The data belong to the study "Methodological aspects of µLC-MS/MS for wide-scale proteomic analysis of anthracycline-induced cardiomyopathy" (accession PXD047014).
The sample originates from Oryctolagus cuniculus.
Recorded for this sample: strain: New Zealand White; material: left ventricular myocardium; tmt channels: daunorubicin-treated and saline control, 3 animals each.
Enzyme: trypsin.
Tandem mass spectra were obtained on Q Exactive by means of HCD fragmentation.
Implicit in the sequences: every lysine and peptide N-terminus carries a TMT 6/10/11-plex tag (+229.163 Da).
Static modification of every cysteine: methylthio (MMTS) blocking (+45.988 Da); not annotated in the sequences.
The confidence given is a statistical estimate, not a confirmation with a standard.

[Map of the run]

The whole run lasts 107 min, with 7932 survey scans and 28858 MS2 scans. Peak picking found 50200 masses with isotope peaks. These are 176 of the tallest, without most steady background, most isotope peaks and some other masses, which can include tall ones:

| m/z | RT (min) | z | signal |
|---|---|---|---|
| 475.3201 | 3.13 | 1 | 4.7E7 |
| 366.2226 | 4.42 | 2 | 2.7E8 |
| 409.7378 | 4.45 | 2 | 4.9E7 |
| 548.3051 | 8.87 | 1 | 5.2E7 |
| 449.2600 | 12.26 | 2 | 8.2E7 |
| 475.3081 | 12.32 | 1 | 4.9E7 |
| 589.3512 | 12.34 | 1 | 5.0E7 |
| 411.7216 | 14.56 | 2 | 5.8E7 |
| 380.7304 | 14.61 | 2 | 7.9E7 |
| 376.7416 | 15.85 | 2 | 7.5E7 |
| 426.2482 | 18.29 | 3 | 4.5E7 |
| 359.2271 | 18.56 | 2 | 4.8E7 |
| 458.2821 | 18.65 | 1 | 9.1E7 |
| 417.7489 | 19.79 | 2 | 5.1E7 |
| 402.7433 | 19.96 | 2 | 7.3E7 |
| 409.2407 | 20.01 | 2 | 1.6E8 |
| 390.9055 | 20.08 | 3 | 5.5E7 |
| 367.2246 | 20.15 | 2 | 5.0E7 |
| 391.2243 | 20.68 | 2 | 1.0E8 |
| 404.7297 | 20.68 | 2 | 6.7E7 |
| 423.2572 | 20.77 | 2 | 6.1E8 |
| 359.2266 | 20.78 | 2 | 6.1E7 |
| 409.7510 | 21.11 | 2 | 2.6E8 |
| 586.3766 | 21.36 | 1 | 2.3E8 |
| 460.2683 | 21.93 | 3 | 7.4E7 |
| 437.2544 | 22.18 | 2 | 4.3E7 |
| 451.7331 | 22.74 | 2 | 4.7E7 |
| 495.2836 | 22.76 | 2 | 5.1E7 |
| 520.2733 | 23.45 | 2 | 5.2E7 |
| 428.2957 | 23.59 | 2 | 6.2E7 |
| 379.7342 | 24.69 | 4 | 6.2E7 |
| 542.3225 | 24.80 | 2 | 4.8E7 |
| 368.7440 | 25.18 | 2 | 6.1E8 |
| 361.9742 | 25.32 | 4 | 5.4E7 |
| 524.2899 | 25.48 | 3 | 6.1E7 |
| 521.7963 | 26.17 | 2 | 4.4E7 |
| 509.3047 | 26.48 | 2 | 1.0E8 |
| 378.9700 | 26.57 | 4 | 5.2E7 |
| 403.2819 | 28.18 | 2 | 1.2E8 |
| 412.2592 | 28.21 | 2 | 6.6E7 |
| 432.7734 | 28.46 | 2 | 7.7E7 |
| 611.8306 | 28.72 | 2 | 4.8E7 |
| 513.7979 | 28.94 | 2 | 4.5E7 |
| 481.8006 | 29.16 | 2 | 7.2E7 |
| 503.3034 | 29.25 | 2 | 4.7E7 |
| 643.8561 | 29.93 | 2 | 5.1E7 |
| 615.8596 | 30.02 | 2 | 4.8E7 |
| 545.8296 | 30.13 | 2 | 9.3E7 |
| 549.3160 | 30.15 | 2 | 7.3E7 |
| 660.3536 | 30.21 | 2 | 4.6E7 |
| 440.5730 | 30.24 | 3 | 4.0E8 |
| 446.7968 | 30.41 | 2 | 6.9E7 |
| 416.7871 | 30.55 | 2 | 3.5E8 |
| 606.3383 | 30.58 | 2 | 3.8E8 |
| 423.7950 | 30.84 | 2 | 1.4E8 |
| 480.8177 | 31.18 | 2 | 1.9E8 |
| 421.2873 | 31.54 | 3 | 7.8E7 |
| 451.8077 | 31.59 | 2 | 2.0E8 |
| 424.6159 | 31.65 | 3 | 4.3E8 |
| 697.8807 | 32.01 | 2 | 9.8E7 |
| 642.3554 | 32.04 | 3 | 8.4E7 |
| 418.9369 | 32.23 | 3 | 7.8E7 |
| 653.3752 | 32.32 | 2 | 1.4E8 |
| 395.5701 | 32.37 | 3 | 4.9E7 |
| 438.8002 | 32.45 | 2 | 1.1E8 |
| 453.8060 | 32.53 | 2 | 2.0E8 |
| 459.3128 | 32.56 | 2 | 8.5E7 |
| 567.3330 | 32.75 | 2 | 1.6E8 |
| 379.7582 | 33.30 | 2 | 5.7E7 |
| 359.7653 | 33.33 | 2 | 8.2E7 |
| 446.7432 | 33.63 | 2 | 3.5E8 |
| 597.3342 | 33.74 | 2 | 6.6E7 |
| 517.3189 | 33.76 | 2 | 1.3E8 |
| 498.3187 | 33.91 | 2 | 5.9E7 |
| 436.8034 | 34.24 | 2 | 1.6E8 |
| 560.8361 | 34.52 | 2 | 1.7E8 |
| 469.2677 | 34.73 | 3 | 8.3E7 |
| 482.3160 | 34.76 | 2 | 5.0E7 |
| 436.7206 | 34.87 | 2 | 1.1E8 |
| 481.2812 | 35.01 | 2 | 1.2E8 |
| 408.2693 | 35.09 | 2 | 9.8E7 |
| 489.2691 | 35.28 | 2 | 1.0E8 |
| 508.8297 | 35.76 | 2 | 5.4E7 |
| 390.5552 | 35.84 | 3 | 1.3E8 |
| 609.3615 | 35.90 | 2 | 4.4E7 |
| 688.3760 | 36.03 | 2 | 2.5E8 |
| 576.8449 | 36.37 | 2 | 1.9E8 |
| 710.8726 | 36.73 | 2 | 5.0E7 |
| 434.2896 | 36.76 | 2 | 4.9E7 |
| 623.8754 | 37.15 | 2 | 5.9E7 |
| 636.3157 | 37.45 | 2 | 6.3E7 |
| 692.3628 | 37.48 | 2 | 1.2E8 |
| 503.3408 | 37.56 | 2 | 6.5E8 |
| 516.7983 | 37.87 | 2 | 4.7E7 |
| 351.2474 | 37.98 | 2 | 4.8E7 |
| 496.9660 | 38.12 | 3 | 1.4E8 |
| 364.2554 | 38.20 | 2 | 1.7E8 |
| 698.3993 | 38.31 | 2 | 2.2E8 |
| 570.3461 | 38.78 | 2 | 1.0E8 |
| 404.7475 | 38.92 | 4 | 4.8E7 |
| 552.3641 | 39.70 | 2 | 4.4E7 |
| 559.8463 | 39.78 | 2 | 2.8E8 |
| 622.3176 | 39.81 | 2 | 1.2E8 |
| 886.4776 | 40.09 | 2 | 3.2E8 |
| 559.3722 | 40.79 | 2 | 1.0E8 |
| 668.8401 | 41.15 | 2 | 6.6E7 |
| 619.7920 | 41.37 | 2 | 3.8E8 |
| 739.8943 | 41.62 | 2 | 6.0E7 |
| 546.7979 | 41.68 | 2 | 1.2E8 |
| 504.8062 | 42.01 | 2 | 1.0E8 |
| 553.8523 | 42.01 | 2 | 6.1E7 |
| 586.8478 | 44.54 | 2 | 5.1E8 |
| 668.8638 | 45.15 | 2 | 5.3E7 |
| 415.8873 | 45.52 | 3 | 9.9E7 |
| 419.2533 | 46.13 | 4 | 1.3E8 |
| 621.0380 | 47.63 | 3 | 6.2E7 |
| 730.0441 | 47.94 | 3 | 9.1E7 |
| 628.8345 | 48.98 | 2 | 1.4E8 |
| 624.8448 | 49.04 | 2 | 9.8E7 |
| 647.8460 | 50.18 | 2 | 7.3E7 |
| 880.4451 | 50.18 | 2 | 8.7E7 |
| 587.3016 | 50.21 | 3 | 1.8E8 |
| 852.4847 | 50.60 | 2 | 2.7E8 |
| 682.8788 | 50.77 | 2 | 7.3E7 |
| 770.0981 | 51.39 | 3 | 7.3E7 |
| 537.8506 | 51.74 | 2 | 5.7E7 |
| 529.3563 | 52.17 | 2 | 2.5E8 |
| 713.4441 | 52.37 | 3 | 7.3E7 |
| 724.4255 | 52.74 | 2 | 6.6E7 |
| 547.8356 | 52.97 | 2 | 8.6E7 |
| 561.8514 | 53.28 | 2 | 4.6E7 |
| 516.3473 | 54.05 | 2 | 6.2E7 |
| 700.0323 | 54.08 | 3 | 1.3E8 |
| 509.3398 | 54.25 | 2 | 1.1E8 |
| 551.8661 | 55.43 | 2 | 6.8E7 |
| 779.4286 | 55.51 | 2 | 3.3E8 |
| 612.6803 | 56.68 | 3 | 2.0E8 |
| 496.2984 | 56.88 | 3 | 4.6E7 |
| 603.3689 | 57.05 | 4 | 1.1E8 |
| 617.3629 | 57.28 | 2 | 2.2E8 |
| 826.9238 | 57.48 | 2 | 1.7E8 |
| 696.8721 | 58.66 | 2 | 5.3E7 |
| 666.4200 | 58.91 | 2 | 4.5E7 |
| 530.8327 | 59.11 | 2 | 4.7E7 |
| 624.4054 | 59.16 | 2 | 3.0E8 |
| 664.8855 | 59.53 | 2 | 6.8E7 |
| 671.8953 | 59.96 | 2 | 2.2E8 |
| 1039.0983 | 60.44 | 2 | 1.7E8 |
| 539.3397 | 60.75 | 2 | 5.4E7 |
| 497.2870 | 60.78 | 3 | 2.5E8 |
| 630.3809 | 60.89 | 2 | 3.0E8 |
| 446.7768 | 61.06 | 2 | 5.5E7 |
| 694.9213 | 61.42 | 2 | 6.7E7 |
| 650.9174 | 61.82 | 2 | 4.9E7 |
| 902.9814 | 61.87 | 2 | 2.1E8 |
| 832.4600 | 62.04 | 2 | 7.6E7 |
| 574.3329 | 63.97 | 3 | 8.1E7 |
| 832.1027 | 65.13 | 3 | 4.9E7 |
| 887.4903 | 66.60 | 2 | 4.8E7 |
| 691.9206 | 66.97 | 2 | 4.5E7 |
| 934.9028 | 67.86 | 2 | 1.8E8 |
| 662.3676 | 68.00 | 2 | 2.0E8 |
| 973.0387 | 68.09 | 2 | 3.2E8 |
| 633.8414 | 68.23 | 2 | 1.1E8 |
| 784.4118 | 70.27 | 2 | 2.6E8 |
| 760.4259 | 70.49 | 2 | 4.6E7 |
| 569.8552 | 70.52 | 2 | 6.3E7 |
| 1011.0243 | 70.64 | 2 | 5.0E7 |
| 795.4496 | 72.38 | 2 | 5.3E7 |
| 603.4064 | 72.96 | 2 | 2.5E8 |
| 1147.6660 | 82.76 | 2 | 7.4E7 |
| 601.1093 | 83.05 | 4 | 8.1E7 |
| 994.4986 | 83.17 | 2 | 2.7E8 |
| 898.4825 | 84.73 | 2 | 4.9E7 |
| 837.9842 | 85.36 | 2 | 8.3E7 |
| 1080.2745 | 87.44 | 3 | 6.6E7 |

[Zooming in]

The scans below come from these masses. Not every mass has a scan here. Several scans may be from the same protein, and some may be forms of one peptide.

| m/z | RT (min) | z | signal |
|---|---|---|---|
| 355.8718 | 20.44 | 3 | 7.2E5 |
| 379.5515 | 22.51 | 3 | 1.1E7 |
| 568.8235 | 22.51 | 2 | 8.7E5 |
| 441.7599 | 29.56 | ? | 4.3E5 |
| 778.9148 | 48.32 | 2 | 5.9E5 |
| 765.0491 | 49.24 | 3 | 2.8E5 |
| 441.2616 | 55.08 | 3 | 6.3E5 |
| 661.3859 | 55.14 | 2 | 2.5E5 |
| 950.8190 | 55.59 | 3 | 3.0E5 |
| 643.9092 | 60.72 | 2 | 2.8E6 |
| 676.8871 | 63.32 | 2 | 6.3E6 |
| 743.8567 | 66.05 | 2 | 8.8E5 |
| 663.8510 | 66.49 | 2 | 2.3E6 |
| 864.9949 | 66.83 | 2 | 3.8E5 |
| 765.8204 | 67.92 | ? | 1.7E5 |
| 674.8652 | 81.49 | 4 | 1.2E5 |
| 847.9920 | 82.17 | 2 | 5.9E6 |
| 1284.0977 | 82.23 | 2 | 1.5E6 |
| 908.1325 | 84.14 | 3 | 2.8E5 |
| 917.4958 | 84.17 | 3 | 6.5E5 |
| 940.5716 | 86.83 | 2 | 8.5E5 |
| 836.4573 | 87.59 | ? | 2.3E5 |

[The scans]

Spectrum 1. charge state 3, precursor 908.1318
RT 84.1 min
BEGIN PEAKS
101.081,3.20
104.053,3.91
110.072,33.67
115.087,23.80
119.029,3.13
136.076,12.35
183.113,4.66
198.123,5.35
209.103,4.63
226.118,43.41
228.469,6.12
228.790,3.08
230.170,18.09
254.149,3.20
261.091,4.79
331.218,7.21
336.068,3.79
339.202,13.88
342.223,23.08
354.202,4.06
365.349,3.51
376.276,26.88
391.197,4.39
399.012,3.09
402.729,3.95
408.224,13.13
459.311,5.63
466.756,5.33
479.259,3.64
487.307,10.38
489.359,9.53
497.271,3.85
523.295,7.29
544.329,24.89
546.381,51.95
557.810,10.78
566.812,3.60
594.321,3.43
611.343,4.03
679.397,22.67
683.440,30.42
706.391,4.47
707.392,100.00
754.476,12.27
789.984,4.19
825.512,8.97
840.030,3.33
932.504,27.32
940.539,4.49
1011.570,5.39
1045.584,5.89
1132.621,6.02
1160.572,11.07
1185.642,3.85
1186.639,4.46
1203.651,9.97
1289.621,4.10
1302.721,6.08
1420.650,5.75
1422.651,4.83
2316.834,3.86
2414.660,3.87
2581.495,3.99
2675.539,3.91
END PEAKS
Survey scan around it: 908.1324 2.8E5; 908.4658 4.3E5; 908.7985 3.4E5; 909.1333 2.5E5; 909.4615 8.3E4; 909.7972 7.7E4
What each peak is:
| m/z | ion |
|---|---|
| 376.276 | y1 |
| 489.359 | y2 |
| 546.381 | y3 |
| 683.440 | y4 |
| 342.223 | y4++ |
| 754.476 | y5 |
| 825.512 | y6 |
| 940.539 | y7 |
| 1011.570 | y8 |
| 1160.572 | y9 |
| 1289.621 | y10 |
| 1420.650 | y11 |
| 331.218 | b1 |
| 487.307 | b3 |
| 544.329 | b4 |
| 707.392 | b5 |
| 932.504 | b7 |
| 1045.584 | b8 |
| 1132.621 | b9 |
| 1203.651 | b10 |
| 1302.721 | b11 |
| 1185.642 | b10-H2O |
| 1186.639 | b10-NH3 |
| 459.311 | a3 |
| 679.397 | a5 |
| 198.123 | internal-PQ-CO |
| 209.103 | internal-AH |
| 226.118 | internal-PQ |
| 261.091 | internal-ME |
| 336.068 | internal-CAD |
| 339.202 | internal-PQL |
| 497.271 | internal-PQLSA |
| 104.053 | immonium M |
| 110.072 | immonium H |
| 136.076 | immonium Y |
| 230.170 | tag ion |
Candidate peptides:
1. TGVGYPQLSAVMECADAAHGLK, 99%
Protein: GMP reductase (GMPR2, A0A5F9DB17)

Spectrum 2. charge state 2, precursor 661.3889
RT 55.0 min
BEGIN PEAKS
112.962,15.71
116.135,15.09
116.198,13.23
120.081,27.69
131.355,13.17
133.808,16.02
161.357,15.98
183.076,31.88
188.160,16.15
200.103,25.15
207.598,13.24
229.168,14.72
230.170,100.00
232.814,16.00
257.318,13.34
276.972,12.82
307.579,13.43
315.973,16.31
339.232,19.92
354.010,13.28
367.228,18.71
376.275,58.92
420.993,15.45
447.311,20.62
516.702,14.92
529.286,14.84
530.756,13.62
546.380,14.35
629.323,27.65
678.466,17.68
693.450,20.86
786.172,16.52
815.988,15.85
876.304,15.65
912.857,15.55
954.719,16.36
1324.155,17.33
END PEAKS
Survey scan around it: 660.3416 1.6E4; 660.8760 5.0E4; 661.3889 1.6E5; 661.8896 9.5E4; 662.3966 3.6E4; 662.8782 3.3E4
What each peak is:
| m/z | ion |
|---|---|
| 376.275 | y1 |
| 447.311 | y2 |
| 546.380 | y3 |
| 693.450 | y4 |
| 367.228 | b1 |
| 629.323 | b3 |
| 339.232 | a1 |
| 120.081 | immonium F |
| 230.170 | tag ion |
Candidate peptides:
1. HFDFVAK, 95%
Protein: Phosphodiesterase (PDE3A, G1ST54)

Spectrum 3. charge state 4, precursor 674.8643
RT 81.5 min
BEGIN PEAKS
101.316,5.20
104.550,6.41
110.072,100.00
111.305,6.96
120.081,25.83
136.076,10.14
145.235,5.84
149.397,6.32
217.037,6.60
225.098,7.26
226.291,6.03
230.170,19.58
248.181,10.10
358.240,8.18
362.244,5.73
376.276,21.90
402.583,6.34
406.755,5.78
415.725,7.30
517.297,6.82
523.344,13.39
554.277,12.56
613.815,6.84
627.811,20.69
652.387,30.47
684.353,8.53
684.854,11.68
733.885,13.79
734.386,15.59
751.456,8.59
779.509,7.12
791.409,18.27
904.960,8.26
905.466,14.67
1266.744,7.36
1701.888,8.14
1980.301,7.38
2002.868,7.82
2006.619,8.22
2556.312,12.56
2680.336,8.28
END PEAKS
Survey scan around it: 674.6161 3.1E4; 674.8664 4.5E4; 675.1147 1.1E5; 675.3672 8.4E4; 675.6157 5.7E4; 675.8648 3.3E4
What each peak is:
| m/z | ion |
|---|---|
| 376.276 | y1 |
| 523.344 | y2 |
| 652.387 | y3 |
| 751.456 | y4 |
| 415.725 | b5++ |
| 554.277 | b7++ |
| 627.811 | b8++ |
| 684.353 | b9++ |
| 733.885 | b10++ |
| 904.960 | b13++ |
| 110.072 | immonium H |
| 120.081 | immonium F |
| 136.076 | immonium Y |
| 230.170 | tag ion |
| 684.854 | b9++ isotope |
| 734.386 | b10++ isotope |
| 905.466 | b13++ isotope |
Candidate peptides:
1. MSRPEYNFLVNLDHVEFK, 99%
Protein: Phosphodiesterase (PDE3A, G1ST54)

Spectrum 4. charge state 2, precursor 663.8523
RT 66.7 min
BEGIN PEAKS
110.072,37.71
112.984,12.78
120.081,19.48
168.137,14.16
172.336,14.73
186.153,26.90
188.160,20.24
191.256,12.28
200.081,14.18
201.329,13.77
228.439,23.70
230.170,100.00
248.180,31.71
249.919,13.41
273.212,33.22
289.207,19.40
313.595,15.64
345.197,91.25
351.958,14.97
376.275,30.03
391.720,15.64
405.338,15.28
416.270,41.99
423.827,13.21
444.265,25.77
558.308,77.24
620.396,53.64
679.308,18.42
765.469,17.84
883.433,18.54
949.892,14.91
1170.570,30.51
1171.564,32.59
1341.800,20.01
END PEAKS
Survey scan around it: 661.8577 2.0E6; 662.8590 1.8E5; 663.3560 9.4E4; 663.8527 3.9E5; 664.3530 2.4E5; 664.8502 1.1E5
What each peak is:
| m/z | ion |
|---|---|
| 376.275 | y1 |
| 620.396 | y3 |
| 883.433 | y5 |
| 345.197 | b1 |
| 444.265 | b2 |
| 558.308 | b3 |
| 416.270 | a2 |
| 120.081 | immonium F |
| 230.170 | tag ion |
Candidate peptides:
1. DVNCPFK, 90%
Protein: RNA transcription, translation and transport factor protein (RTRAF, A0A5F9D0Q9)

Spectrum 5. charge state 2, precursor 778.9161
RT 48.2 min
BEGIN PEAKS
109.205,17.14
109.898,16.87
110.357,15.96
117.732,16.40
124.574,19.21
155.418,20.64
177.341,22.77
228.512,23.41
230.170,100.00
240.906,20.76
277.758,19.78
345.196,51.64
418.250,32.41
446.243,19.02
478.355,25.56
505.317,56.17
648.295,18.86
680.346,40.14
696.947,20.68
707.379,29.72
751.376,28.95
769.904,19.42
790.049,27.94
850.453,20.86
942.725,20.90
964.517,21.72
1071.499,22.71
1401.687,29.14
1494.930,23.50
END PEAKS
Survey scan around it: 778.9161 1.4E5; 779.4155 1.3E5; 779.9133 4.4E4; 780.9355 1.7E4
What each peak is:
| m/z | ion |
|---|---|
| 505.317 | y2 |
| 707.379 | y4 |
| 964.517 | y7 |
| 345.196 | b1 |
| 446.243 | b2 |
| 680.346 | b4 |
| 751.376 | b5 |
| 850.453 | b6 |
| 418.250 | a2 |
| 769.904 | parent-H2O++ |
| 230.170 | tag ion |
Candidate peptides:
1. DTFSAVSDEK, 99%
Protein: Microtubule associated protein 1B (MAP1B, A0A5F9DI35)

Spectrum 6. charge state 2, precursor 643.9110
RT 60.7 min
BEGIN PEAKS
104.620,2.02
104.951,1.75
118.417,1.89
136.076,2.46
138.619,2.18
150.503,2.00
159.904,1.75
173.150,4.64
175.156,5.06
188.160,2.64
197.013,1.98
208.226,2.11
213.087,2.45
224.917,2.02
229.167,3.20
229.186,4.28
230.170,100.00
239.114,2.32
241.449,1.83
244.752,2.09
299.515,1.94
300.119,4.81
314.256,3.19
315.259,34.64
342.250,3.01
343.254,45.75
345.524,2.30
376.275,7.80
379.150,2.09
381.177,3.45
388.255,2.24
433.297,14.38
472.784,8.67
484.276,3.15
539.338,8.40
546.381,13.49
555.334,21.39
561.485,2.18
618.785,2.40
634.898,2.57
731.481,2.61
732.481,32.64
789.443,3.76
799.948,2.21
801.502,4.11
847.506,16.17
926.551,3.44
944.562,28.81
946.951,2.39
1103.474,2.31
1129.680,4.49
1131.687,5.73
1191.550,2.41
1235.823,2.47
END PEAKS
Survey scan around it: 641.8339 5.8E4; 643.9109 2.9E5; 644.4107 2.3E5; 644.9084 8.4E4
What each peak is:
| m/z | ion |
|---|---|
| 376.275 | y1 |
| 433.297 | y2 |
| 546.381 | y3 |
| 732.481 | y5 |
| 847.506 | y6 |
| 944.562 | y7 |
| 472.784 | y7++ |
| 343.254 | b1 |
| 555.334 | b3 |
| 926.551 | y7-H2O |
| 315.259 | a1 |
| 634.898 | parent-H2O++ |
| 213.087 | internal-PN(+0.98) |
| 300.119 | internal-PN(+0.98)S |
| 230.170 | tag ion |
Candidate peptides:
1. LPN(+0.98)SVLGK, 99%
Protein: EH domain containing 4 (EHD4, G1TA48)

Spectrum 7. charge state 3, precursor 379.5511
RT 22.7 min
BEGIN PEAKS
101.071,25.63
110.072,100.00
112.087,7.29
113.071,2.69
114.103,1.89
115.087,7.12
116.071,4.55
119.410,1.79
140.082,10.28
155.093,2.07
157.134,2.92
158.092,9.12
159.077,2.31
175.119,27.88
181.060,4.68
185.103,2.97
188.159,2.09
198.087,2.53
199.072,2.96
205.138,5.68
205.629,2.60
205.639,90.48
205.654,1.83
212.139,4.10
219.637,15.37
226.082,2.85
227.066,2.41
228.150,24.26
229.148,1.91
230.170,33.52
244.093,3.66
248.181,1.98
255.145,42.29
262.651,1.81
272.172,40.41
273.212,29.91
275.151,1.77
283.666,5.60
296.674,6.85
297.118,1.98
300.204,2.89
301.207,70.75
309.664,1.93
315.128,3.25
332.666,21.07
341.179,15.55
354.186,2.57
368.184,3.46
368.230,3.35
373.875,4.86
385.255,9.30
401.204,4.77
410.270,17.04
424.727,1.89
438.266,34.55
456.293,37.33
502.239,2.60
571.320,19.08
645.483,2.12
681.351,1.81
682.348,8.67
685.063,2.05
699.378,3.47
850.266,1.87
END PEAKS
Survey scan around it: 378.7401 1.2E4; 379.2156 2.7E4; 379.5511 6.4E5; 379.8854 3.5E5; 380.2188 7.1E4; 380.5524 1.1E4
What each peak is:
| m/z | ion |
|---|---|
| 175.119 | y1 |
| 272.172 | y2 |
| 385.255 | y3 |
| 456.293 | y4 |
| 571.320 | y5 |
| 699.378 | y6 |
| 301.207 | b1 |
| 438.266 | b2 |
| 219.637 | b2++ |
| 283.666 | b3++ |
| 681.351 | b4 |
| 341.179 | b4++ |
| 158.092 | y1-NH3 |
| 255.145 | y2-NH3 |
| 368.230 | y3-NH3 |
| 682.348 | y6-NH3 |
| 275.151 | b3-NH3++ |
| 332.666 | b4-NH3++ |
| 368.184 | b5-NH3++ |
| 424.727 | b6-NH3++ |
| 273.212 | a1 |
| 410.270 | a2 |
| 373.875 | parent-NH3+++ |
| 244.093 | internal-QD |
| 315.128 | internal-QDA |
| 101.071 | immonium Q |
| 110.072 | immonium H |
| 112.087 | immonium R-NH3 |
| 230.170 | tag ion |
Candidate peptides:
1. AHQDALPR, 99%
Protein: Choline/carnitine acyltransferase domain-containing protein (A0A5F9DQ04)

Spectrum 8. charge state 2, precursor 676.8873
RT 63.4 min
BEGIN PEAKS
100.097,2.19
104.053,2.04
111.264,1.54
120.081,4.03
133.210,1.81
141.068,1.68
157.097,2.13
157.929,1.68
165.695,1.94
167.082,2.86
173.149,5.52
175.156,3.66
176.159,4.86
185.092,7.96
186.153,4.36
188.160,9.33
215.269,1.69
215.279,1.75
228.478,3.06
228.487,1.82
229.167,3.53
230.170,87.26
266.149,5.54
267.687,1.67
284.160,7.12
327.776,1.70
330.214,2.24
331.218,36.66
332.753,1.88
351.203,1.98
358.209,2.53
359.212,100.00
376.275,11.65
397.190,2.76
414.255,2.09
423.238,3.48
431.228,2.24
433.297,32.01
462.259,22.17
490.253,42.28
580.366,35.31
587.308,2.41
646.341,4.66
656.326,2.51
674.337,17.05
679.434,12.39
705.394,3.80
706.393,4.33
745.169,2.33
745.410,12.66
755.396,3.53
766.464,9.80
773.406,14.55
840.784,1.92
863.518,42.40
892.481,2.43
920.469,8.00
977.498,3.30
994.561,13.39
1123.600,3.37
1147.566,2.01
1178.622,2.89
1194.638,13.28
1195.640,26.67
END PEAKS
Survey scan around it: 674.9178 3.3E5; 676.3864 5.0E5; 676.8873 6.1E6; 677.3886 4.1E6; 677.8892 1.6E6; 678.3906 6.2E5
What each peak is:
| m/z | ion |
|---|---|
| 376.275 | y1 |
| 433.297 | y2 |
| 580.366 | y3 |
| 679.434 | y4 |
| 766.464 | y5 |
| 863.518 | y6 |
| 994.561 | y7 |
| 359.212 | b1 |
| 490.253 | b2 |
| 587.308 | b3 |
| 674.337 | b4 |
| 773.406 | b5 |
| 920.469 | b6 |
| 977.498 | b7 |
| 656.326 | b4-H2O |
| 755.396 | b5-H2O |
| 331.218 | a1 |
| 462.259 | a2 |
| 646.341 | a4 |
| 745.410 | a5 |
| 892.481 | a6 |
| 157.097 | internal-PS-CO |
| 167.082 | internal-PS-H2O |
| 185.092 | internal-PS |
| 266.149 | internal-PSV-H2O |
| 284.160 | internal-PSV |
| 431.228 | internal-PSVF |
| 104.053 | immonium M |
| 120.081 | immonium F |
| 230.170 | tag ion |
Candidate peptides:
1. EMPSVFGK, 99%
Protein: a variant or close relative of EH domain containing 4 (EHD4, G1TA48)

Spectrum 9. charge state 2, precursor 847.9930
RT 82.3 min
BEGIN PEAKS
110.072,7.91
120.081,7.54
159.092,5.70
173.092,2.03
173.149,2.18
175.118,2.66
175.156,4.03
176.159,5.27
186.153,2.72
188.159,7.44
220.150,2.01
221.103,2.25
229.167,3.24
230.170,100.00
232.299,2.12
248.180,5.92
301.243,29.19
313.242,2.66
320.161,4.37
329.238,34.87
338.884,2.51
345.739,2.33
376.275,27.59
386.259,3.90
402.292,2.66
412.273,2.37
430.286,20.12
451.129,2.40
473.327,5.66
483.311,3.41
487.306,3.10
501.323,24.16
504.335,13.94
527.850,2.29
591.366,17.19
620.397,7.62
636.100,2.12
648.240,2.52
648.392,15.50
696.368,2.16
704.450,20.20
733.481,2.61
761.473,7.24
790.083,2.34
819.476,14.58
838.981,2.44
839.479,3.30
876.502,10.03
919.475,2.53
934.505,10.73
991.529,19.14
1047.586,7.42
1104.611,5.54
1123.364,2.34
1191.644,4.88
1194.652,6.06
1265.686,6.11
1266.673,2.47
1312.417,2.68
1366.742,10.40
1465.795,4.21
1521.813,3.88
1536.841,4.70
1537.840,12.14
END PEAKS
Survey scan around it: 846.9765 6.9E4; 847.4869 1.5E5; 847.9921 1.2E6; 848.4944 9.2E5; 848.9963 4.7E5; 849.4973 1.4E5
What each peak is:
| m/z | ion |
|---|---|
| 376.275 | y1 |
| 504.335 | y2 |
| 591.366 | y3 |
| 704.450 | y4 |
| 819.476 | y5 |
| 934.505 | y6 |
| 1047.586 | y7 |
| 1194.652 | y8 |
| 1265.686 | y9 |
| 1366.742 | y10 |
| 329.238 | b1 |
| 430.286 | b2 |
| 501.323 | b3 |
| 648.392 | b4 |
| 761.473 | b5 |
| 876.502 | b6 |
| 991.529 | b7 |
| 1104.611 | b8 |
| 1191.644 | b9 |
| 487.306 | y2-NH3 |
| 412.273 | b2-H2O |
| 483.311 | b3-H2O |
| 301.243 | a1 |
| 402.292 | a2 |
| 473.327 | a3 |
| 620.397 | a4 |
| 733.481 | a5 |
| 838.981 | parent-H2O++ |
| 839.479 | parent-NH3++ |
| 173.092 | internal-TA |
| 320.161 | internal-TAF |
| 120.081 | immonium F |
| 230.170 | tag ion |
Candidate peptides:
1. VTAFLDDLSQK, 99%
Protein: Neurolysin, mitochondrial (NLN, P42675)

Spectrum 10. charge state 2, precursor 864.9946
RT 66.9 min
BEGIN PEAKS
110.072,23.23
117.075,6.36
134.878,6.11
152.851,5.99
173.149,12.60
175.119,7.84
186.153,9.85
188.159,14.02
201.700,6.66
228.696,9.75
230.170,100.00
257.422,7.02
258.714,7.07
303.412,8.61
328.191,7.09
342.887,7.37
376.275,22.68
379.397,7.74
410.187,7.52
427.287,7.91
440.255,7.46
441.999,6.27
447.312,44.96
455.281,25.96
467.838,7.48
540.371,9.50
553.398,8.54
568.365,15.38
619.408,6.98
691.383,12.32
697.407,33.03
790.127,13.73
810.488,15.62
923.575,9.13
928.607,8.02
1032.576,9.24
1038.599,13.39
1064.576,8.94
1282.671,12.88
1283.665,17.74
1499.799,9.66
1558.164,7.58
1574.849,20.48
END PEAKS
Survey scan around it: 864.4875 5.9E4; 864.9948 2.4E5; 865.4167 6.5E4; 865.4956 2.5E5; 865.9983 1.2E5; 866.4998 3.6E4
What each peak is:
| m/z | ion |
|---|---|
| 376.275 | y1 |
| 447.312 | y2 |
| 691.383 | y4 |
| 1032.576 | y7 |
| 455.281 | b2 |
| 568.365 | b3 |
| 697.407 | b4 |
| 810.488 | b5 |
| 923.575 | b6 |
| 1038.599 | b7 |
| 1282.671 | b9 |
| 427.287 | a2 |
| 540.371 | a3 |
| 230.170 | tag ion |
| 1283.665 | b9 isotope |
Candidate peptides:
1. PQLELIDEDAK, 99%
Protein: Microtubule associated protein 1B (MAP1B, A0A5F9DI35)

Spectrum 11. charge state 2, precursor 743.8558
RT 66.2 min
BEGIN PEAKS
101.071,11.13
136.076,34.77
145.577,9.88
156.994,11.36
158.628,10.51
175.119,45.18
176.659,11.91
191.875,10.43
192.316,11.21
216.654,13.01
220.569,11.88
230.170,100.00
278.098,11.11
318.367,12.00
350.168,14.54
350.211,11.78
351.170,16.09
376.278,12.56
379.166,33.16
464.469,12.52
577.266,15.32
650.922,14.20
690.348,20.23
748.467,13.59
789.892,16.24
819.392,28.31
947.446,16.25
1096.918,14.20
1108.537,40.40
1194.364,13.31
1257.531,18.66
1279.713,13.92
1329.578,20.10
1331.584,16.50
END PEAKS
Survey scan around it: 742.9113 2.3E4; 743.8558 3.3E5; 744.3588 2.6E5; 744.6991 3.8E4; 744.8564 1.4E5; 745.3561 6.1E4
What each peak is:
| m/z | ion |
|---|---|
| 175.119 | y1 |
| 1108.537 | y9 |
| 379.166 | b1 |
| 577.266 | b3 |
| 690.348 | b4 |
| 819.392 | b5 |
| 947.446 | b6 |
| 351.170 | a1 |
| 101.071 | immonium Q |
| 136.076 | immonium Y |
| 230.170 | tag ion |
Candidate peptides:
1. CPTLEQYAMR, 99%
Protein: T-complex protein 1 subunit epsilon (CCT5, G1TMS5)

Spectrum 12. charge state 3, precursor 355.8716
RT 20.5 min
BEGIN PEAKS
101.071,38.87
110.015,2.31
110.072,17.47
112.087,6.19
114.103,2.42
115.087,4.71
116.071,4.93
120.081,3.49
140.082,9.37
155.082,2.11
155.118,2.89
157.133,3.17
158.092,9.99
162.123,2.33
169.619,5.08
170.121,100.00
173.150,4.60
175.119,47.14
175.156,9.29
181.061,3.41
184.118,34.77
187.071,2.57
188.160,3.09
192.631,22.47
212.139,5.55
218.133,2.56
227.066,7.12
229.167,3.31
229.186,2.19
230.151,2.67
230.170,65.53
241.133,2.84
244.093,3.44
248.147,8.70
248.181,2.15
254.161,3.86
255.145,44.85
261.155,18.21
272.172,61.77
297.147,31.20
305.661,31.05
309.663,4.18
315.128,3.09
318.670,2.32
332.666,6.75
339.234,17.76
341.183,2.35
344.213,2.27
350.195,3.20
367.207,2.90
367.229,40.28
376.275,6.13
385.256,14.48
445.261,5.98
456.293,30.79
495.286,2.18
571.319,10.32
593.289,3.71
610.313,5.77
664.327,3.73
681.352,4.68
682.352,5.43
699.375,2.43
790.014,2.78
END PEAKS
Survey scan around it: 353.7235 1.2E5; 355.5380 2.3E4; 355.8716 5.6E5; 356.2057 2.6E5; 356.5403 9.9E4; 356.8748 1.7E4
Relative to scan 7, this peptide measures about 71.04 Da lighter. The peaks in common include that scan's y1, y2, y3, y4, y5 and y6. Shifted by that mass, divided by the ion's charge: that scan's b2 to 367.229 (b1 here), b2++ to 184.118 (b1++ here), b3++ to 248.147 (b2++ here), b4 to 610.313 (b3 here), b4++ to 305.661 (b3++ here).
What each peak is:
| m/z | ion |
|---|---|
| 175.119 | y1 |
| 272.172 | y2 |
| 385.256 | y3 |
| 456.293 | y4 |
| 571.319 | y5 |
| 699.375 | y6 |
| 350.195 | y6++ |
| 367.229 | b1 |
| 184.118 | b1++ |
| 495.286 | b2 |
| 248.147 | b2++ |
| 610.313 | b3 |
| 305.661 | b3++ |
| 681.352 | b4 |
| 341.183 | b4++ |
| 158.092 | y1-NH3 |
| 254.161 | y2-H2O |
| 255.145 | y2-NH3 |
| 682.352 | y6-NH3 |
| 593.289 | b3-NH3 |
| 297.147 | b3-NH3++ |
| 664.327 | b4-NH3 |
| 332.666 | b4-NH3++ |
| 339.234 | a1 |
| 187.071 | internal-DA |
| 244.093 | internal-QD |
| 315.128 | internal-QDA |
| 101.071 | immonium Q |
| 110.072 | immonium H |
| 112.087 | immonium R-NH3 |
| 230.170 | tag ion |
Candidate peptides:
1. HQDALPR, 99%
Protein: Choline/carnitine acyltransferase domain-containing protein (A0A5F9DQ04)

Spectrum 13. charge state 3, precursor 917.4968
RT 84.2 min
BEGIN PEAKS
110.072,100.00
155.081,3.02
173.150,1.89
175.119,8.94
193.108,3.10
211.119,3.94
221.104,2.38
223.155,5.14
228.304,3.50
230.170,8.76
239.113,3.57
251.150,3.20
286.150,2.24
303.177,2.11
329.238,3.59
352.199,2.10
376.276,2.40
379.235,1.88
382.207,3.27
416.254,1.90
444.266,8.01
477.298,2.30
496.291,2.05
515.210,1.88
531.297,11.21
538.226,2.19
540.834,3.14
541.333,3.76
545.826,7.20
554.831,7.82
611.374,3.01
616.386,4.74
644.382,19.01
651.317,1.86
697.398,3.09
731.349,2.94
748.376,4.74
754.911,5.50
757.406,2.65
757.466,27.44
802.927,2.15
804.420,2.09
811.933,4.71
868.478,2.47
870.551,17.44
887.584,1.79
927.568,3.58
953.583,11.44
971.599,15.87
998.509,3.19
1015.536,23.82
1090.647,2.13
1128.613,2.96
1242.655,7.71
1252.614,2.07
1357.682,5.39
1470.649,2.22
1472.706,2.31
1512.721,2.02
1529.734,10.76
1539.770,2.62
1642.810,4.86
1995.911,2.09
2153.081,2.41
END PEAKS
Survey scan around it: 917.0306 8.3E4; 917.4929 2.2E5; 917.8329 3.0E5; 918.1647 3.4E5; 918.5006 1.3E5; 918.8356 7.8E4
What each peak is:
| m/z | ion |
|---|---|
| 175.119 | y1 |
| 303.177 | y2 |
| 748.376 | y6 |
| 1015.536 | y9 |
| 1128.613 | y10 |
| 1242.655 | y11 |
| 1357.682 | y12 |
| 1472.706 | y13 |
| 1529.734 | y14 |
| 1642.810 | y15 |
| 329.238 | b1 |
| 444.266 | b2 |
| 531.297 | b3 |
| 644.382 | b4 |
| 757.466 | b5 |
| 870.551 | b6 |
| 971.599 | b7 |
| 554.831 | b8++ |
| 611.374 | b9++ |
| 697.398 | b11++ |
| 754.911 | b12++ |
| 811.933 | b13++ |
| 868.478 | b14++ |
| 286.150 | y2-NH3 |
| 731.349 | y6-NH3 |
| 998.509 | y9-NH3 |
| 1512.721 | y14-NH3 |
| 953.583 | b7-H2O |
| 1090.647 | b8-H2O |
| 545.826 | b8-H2O++ |
| 802.927 | b13-H2O++ |
| 616.386 | a4 |
| 155.081 | internal-PG |
| 211.119 | internal-TH-CO |
| 221.104 | internal-TH-H2O |
| 223.155 | internal-HI-CO |
| 239.113 | internal-TH |
| 251.150 | internal-HI |
| 352.199 | internal-LTH |
| 382.207 | internal-NLPG |
| 110.072 | immonium H |
| 230.170 | tag ion |
Candidate peptides:
1. VDSILLTHIGDDNLPGINSMLQR, 99%
Protein: Microtubule associated protein 1B (MAP1B, A0A5F9DI35)

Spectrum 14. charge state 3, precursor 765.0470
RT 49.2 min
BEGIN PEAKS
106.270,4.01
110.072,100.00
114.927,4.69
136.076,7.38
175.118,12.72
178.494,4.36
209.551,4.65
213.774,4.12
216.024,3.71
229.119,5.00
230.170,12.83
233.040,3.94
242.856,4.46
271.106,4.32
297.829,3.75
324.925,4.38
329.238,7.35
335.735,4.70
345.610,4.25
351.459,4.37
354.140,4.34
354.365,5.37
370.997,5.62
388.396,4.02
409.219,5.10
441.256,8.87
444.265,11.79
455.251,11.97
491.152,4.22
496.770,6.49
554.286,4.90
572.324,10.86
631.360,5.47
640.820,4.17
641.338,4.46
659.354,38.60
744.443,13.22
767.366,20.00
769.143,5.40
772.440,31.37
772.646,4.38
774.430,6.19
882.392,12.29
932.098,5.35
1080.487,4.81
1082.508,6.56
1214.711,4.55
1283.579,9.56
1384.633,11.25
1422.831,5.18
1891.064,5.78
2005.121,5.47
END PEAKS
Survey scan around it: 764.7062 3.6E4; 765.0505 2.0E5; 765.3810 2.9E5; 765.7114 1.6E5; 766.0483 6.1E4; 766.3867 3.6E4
What each peak is:
| m/z | ion |
|---|---|
| 175.118 | y1 |
| 409.219 | y3 |
| 767.366 | y7 |
| 882.392 | y8 |
| 1082.508 | y10 |
| 1283.579 | y12 |
| 1384.633 | y13 |
| 329.238 | b1 |
| 444.265 | b2 |
| 572.324 | b3 |
| 659.354 | b4 |
| 772.440 | b5 |
| 455.251 | b6++ |
| 641.338 | b4-H2O |
| 496.770 | b7-H2O++ |
| 554.286 | b8-NH3++ |
| 640.820 | b10-H2O++ |
| 631.360 | a4 |
| 744.443 | a5 |
| 229.119 | internal-LD |
| 110.072 | immonium H |
| 136.076 | immonium Y |
| 230.170 | tag ion |
Candidate peptides:
1. VDQSLHTNSSLDAASEYAR, 99%
Protein: Neurolysin, mitochondrial (NLN, P42675)

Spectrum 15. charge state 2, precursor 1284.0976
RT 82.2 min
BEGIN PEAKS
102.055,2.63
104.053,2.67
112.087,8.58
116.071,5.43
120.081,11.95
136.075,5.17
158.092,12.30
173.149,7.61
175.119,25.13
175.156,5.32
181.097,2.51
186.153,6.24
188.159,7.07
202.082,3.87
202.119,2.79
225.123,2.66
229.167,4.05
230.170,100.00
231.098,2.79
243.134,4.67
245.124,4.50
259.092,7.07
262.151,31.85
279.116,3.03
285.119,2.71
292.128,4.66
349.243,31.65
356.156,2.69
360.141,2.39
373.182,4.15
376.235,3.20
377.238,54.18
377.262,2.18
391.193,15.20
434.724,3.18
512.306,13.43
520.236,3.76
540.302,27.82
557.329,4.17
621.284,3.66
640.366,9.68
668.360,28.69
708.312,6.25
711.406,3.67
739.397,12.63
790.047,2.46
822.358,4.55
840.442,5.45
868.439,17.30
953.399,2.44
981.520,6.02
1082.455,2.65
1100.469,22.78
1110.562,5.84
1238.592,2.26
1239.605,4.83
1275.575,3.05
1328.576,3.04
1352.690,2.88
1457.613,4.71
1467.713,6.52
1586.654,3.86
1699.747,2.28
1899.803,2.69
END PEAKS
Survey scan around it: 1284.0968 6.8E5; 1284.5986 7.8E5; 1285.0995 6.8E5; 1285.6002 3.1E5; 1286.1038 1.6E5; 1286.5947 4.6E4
What each peak is:
| m/z | ion |
|---|---|
| 175.119 | y1 |
| 262.151 | y2 |
| 391.193 | y3 |
| 520.236 | y4 |
| 621.284 | y5 |
| 708.312 | y6 |
| 822.358 | y7 |
| 953.399 | y8 |
| 1100.469 | y9 |
| 1328.576 | y11 |
| 1457.613 | y12 |
| 1586.654 | y13 |
| 1699.747 | y14 |
| 377.238 | b1 |
| 540.302 | b2 |
| 668.360 | b3 |
| 739.397 | b4 |
| 868.439 | b5 |
| 981.520 | b6 |
| 1110.562 | b7 |
| 1239.605 | b8 |
| 1352.690 | b9 |
| 1467.713 | b10 |
| 158.092 | y1-NH3 |
| 245.124 | y2-NH3 |
| 373.182 | y3-H2O |
| 1082.455 | y9-H2O |
| 349.243 | a1 |
| 512.306 | a2 |
| 640.366 | a3 |
| 711.406 | a4 |
| 840.442 | a5 |
| 1275.575 | parent-NH3++ |
| 202.082 | internal-NS |
| 225.123 | internal-EL-H2O |
| 231.098 | internal-TE |
| 243.134 | internal-EL |
| 259.092 | internal-EE |
| 279.116 | internal-FM |
| 292.128 | internal-YQ |
| 360.141 | internal-TEE |
| 102.055 | immonium E |
| 104.053 | immonium M |
| 112.087 | immonium R-NH3 |
| 120.081 | immonium F |
| 136.075 | immonium Y |
| 230.170 | tag ion |
Candidate peptides:
1. FYQAELEELDFMNSTEESR, 99%
Protein: Serpin B6 (SERPINB6, A0A5F9DGV9)

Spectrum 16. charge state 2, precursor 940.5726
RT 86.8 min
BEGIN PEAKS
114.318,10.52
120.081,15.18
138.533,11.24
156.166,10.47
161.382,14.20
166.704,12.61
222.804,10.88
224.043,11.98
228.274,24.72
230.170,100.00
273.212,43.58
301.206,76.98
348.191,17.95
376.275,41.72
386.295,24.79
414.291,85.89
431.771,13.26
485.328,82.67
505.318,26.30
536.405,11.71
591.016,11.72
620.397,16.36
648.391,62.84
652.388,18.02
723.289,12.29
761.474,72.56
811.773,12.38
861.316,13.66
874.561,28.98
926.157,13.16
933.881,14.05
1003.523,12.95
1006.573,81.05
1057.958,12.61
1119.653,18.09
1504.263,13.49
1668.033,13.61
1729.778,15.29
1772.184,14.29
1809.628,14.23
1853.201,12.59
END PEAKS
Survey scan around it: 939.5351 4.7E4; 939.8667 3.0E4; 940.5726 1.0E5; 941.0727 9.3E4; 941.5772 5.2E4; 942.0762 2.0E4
What each peak is:
| m/z | ion |
|---|---|
| 376.275 | y1 |
| 505.318 | y2 |
| 652.388 | y3 |
| 1006.573 | y7 |
| 1119.653 | y8 |
| 301.206 | b1 |
| 414.291 | b2 |
| 485.328 | b3 |
| 648.391 | b4 |
| 761.474 | b5 |
| 874.561 | b6 |
| 273.212 | a1 |
| 386.295 | a2 |
| 620.397 | a4 |
| 348.191 | internal-IAY |
| 120.081 | immonium F |
| 230.170 | tag ion |
Candidate peptides:
1. AIAYLLPSGLFEK, 99%
Protein: Small ribosomal subunit protein uS9m (MRPS9, G1T8K1)

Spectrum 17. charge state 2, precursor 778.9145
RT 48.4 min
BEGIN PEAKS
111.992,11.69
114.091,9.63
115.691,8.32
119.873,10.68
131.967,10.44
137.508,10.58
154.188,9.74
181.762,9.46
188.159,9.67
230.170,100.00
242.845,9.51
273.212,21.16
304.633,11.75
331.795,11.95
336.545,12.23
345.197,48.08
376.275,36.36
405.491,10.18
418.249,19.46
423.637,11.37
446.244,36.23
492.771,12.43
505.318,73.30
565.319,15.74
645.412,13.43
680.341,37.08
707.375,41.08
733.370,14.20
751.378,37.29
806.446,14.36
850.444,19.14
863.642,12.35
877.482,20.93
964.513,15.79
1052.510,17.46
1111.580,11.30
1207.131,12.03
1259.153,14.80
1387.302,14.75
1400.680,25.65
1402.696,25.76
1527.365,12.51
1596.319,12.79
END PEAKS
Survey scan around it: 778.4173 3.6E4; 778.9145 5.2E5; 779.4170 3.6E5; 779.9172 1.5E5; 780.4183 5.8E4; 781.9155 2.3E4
Same precursor as scan 5 and at about the same time. Shared peaks include that scan's b1, b2, b4, b5, b6, y2, y4 and y7.
What each peak is:
| m/z | ion |
|---|---|
| 376.275 | y1 |
| 505.318 | y2 |
| 707.375 | y4 |
| 806.446 | y5 |
| 877.482 | y6 |
| 964.513 | y7 |
| 1111.580 | y8 |
| 345.197 | b1 |
| 446.244 | b2 |
| 680.341 | b4 |
| 751.378 | b5 |
| 850.444 | b6 |
| 1052.510 | b8 |
| 733.370 | b5-H2O |
| 418.249 | a2 |
| 565.319 | a3 |
| 230.170 | tag ion |
Candidate peptides:
1. DTFSAVSDEK, 99%
Protein: Microtubule associated protein 1B (MAP1B, A0A5F9DI35)

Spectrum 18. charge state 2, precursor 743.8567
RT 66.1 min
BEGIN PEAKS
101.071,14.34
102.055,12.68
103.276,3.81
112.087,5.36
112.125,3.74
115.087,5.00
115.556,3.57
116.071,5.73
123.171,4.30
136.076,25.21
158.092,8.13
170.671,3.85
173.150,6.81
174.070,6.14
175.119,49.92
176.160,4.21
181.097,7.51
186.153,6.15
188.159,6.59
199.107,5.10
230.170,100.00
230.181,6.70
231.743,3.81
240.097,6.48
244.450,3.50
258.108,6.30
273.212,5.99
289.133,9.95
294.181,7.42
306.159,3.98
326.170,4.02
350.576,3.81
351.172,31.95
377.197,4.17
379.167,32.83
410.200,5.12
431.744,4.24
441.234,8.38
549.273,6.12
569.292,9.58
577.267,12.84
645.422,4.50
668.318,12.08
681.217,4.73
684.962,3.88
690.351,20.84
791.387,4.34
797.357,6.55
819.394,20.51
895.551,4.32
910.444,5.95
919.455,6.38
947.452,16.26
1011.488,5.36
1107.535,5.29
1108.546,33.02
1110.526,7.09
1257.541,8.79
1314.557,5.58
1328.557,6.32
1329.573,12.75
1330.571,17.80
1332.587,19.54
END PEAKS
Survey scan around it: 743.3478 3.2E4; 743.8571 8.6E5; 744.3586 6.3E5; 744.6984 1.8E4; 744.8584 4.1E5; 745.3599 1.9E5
Same precursor as scan 11 and at about the same time. Shared peaks include that scan's b1, b3, b4, b5, b6, y1 and y9.
What each peak is:
| m/z | ion |
|---|---|
| 175.119 | y1 |
| 306.159 | y2 |
| 377.197 | y3 |
| 668.318 | y5 |
| 797.357 | y6 |
| 910.444 | y7 |
| 1011.488 | y8 |
| 1108.546 | y9 |
| 379.167 | b1 |
| 577.267 | b3 |
| 690.351 | b4 |
| 819.394 | b5 |
| 947.452 | b6 |
| 158.092 | y1-NH3 |
| 289.133 | y2-NH3 |
| 351.172 | a1 |
| 549.273 | a3 |
| 919.455 | a6 |
| 181.097 | internal-PT-H2O |
| 199.107 | internal-PT |
| 240.097 | internal-EQ-H2O |
| 258.108 | internal-EQ |
| 441.234 | internal-PTLE |
| 569.292 | internal-PTLEQ |
| 101.071 | immonium Q |
| 102.055 | immonium E |
| 112.087 | immonium R-NH3 |
| 136.076 | immonium Y |
| 230.170 | tag ion |
Candidate peptides:
1. CPTLEQYAMR, 99%
Protein: T-complex protein 1 subunit epsilon (CCT5, G1TMS5)

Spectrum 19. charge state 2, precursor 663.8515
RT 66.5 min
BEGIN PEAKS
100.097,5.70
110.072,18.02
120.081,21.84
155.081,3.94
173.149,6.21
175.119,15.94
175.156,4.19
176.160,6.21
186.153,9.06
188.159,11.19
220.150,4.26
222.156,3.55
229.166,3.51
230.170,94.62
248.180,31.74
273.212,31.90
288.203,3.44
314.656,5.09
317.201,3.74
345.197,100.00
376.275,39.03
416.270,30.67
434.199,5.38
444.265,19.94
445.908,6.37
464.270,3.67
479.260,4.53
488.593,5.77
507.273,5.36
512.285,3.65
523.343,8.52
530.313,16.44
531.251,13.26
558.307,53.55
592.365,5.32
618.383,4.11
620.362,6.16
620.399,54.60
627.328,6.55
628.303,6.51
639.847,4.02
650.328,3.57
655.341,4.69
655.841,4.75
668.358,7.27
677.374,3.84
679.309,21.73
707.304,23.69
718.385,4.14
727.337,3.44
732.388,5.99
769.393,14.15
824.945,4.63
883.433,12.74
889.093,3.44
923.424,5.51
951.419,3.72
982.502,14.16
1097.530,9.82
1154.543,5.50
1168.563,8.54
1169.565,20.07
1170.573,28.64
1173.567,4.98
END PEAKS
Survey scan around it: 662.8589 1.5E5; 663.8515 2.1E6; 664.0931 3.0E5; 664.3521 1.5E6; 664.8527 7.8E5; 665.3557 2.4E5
The same precursor as scan 4 and at about the same time. Shared peaks include that scan's b1, b2, b3, y1, y3 and y5.
What each peak is:
| m/z | ion |
|---|---|
| 376.275 | y1 |
| 523.343 | y2 |
| 620.399 | y3 |
| 769.393 | y4 |
| 883.433 | y5 |
| 982.502 | y6 |
| 345.197 | b1 |
| 444.265 | b2 |
| 558.307 | b3 |
| 707.304 | b4 |
| 951.419 | b6 |
| 317.201 | a1 |
| 416.270 | a2 |
| 530.313 | a3 |
| 679.309 | a4 |
| 923.424 | a6 |
| 655.341 | parent-NH3++ |
| 120.081 | immonium F |
| 230.170 | tag ion |
| 655.841 | parent-NH3++ isotope |
Candidate peptides:
1. DVNCPFK, 99%
Protein: RNA transcription, translation and transport factor protein (RTRAF, A0A5F9D0Q9)

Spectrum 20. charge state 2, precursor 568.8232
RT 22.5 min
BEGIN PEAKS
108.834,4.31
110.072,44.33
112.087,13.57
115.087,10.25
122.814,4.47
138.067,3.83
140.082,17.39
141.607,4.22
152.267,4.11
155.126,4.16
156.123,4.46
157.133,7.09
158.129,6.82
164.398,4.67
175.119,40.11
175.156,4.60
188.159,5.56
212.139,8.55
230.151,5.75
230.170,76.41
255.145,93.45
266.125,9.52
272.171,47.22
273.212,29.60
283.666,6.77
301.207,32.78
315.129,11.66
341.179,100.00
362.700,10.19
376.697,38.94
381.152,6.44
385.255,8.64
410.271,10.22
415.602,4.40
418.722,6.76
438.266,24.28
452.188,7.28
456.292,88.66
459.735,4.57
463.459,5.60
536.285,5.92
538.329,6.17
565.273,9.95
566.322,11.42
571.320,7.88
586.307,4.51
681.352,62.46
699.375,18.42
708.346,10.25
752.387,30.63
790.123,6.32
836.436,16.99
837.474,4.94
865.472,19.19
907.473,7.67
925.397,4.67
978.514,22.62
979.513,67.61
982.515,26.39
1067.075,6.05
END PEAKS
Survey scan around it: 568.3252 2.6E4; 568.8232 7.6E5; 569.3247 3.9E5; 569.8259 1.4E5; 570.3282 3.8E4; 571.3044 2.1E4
Same neutral mass as scan 7, at another charge and at about the same time. Shared peaks include scan 7's b4, b4++, y1, y2, y3, y4, y5 and y6.
What each peak is:
| m/z | ion |
|---|---|
| 175.119 | y1 |
| 272.171 | y2 |
| 385.255 | y3 |
| 456.292 | y4 |
| 571.320 | y5 |
| 699.375 | y6 |
| 836.436 | y7 |
| 418.722 | y7++ |
| 301.207 | b1 |
| 438.266 | b2 |
| 566.322 | b3 |
| 681.352 | b4 |
| 341.179 | b4++ |
| 752.387 | b5 |
| 376.697 | b5++ |
| 865.472 | b6 |
| 255.145 | y2-NH3 |
| 273.212 | a1 |
| 410.271 | a2 |
| 538.329 | a3 |
| 837.474 | a6 |
| 266.125 | internal-HQ |
| 315.129 | internal-QDA |
| 381.152 | internal-HQD |
| 452.188 | internal-HQDA |
| 110.072 | immonium H |
| 112.087 | immonium R-NH3 |
| 230.170 | tag ion |
Candidate peptides:
1. AHQDALPR, 99%
Protein: Choline/carnitine acyltransferase domain-containing protein (A0A5F9DQ04)

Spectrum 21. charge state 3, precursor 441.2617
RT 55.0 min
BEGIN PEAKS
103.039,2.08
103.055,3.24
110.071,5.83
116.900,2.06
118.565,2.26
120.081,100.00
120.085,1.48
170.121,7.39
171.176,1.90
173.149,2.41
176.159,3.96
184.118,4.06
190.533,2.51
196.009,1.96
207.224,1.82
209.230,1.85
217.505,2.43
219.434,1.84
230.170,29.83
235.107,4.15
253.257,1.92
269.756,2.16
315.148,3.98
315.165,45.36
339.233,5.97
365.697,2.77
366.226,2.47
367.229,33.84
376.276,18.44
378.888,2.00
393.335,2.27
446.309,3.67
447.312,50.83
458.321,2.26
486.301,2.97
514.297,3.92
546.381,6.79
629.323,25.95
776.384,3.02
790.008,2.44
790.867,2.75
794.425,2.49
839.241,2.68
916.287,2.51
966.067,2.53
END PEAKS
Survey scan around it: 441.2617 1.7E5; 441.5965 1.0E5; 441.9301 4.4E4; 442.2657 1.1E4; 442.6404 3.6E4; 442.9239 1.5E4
Same neutral mass as scan 2, at another charge and at about the same time. Shared peaks include that scan's b1, b3, y1, y2 and y3.
What each peak is:
| m/z | ion |
|---|---|
| 376.276 | y1 |
| 447.312 | y2 |
| 546.381 | y3 |
| 367.229 | b1 |
| 184.118 | b1++ |
| 514.297 | b2 |
| 629.323 | b3 |
| 315.165 | b3++ |
| 339.233 | a1 |
| 486.301 | a2 |
| 110.071 | immonium H |
| 120.081 | immonium F |
| 230.170 | tag ion |
Candidate peptides:
1. HFDFVAK, 98%
Protein: Phosphodiesterase (PDE3A, G1ST54)

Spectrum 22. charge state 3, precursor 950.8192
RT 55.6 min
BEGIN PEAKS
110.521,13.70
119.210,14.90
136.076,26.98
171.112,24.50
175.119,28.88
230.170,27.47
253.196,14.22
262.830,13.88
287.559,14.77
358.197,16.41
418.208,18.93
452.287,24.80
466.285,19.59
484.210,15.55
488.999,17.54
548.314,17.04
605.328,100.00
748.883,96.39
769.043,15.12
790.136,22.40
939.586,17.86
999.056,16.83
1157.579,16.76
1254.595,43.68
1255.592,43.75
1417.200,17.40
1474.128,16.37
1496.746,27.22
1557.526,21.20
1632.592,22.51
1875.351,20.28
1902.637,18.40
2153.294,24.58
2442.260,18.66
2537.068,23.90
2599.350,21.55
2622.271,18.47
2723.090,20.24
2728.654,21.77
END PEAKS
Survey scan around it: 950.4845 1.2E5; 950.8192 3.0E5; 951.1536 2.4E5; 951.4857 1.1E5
What each peak is:
| m/z | ion |
|---|---|
| 175.119 | y1 |
| 1254.595 | y10 |
| 466.285 | b4++ |
| 605.328 | b6++ |
| 1496.746 | b9 |
| 748.883 | b9++ |
| 1157.579 | b16++ |
| 418.208 | y3-NH3 |
| 136.076 | immonium Y |
| 230.170 | tag ion |
| 1255.592 | y10 isotope |
Candidate peptides:
1. KSEQYDTADVPTYEEVTPYR isolated at M+1, 90%
Protein: MAGUK p55 subfamily member 7 (MPP7, U3KP89)

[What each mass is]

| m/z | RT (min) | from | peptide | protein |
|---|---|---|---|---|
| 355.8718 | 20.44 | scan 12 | HQDALPR | Choline/carnitine acyltransferase domain-containing protein (A0A5F9DQ04) |
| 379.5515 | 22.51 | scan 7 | AHQDALPR | Choline/carnitine acyltransferase domain-containing protein (A0A5F9DQ04) |
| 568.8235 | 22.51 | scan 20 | AHQDALPR | Choline/carnitine acyltransferase domain-containing protein (A0A5F9DQ04) |
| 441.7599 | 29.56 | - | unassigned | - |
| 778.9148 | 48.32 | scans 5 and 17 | DTFSAVSDEK | MAP1B |
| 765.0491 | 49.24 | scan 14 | VDQSLHTNSSLDAASEYAR | NLN |
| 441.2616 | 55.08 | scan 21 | HFDFVAK | PDE3A |
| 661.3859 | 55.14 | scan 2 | HFDFVAK | PDE3A |
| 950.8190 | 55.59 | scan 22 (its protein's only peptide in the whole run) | KSEQYDTADVPTYEEVTPYR isolated at M+1 | MPP7 (rests on one peptide) |
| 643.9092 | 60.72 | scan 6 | LPN(+0.98)SVLGK | EHD4 |
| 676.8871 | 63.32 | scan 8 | EMPSVFGK | a variant or close relative of EHD4 |
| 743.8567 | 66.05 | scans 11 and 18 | CPTLEQYAMR | CCT5 |
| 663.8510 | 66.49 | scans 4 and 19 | DVNCPFK | RTRAF |
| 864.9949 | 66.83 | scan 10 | PQLELIDEDAK | MAP1B |
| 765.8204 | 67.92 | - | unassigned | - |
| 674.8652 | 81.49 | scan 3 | MSRPEYNFLVNLDHVEFK | PDE3A |
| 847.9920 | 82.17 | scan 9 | VTAFLDDLSQK | NLN |
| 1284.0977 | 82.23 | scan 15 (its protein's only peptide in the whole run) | FYQAELEELDFMNSTEESR | SERPINB6 (rests on one peptide) |
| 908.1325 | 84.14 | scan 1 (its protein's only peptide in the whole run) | TGVGYPQLSAVMECADAAHGLK | GMPR2 (rests on one peptide) |
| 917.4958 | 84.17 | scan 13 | VDSILLTHIGDDNLPGINSMLQR | MAP1B |
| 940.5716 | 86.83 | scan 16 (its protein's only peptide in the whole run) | AIAYLLPSGLFEK | MRPS9 (rests on one peptide) |
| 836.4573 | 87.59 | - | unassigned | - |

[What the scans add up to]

- Scans 2, 3 and 21: 2 peptides of Phosphodiesterase (PDE3A, G1ST54). These scans cover residues 865-882 and 900-906 of its 1128 residues.
- Scans 5, 10, 13 and 17: 3 peptides of Microtubule associated protein 1B (MAP1B, A0A5F9DI35). These scans cover residues 186-208, 740-750 and 1130-1139 of its 2355 residues.
- Scans 6 and 8: 2 peptides of EH domain containing 4 (EHD4, G1TA48) or of its close relatives.
- Scans 7, 12 and 20: 2 peptides of Choline/carnitine acyltransferase domain-containing protein (A0A5F9DQ04). These scans cover residues 29-36 of its 151 residues.
- Scans 9 and 14: 2 peptides of Neurolysin, mitochondrial (NLN, P42675). These scans cover residues 315-325 and 584-602 of its 704 residues.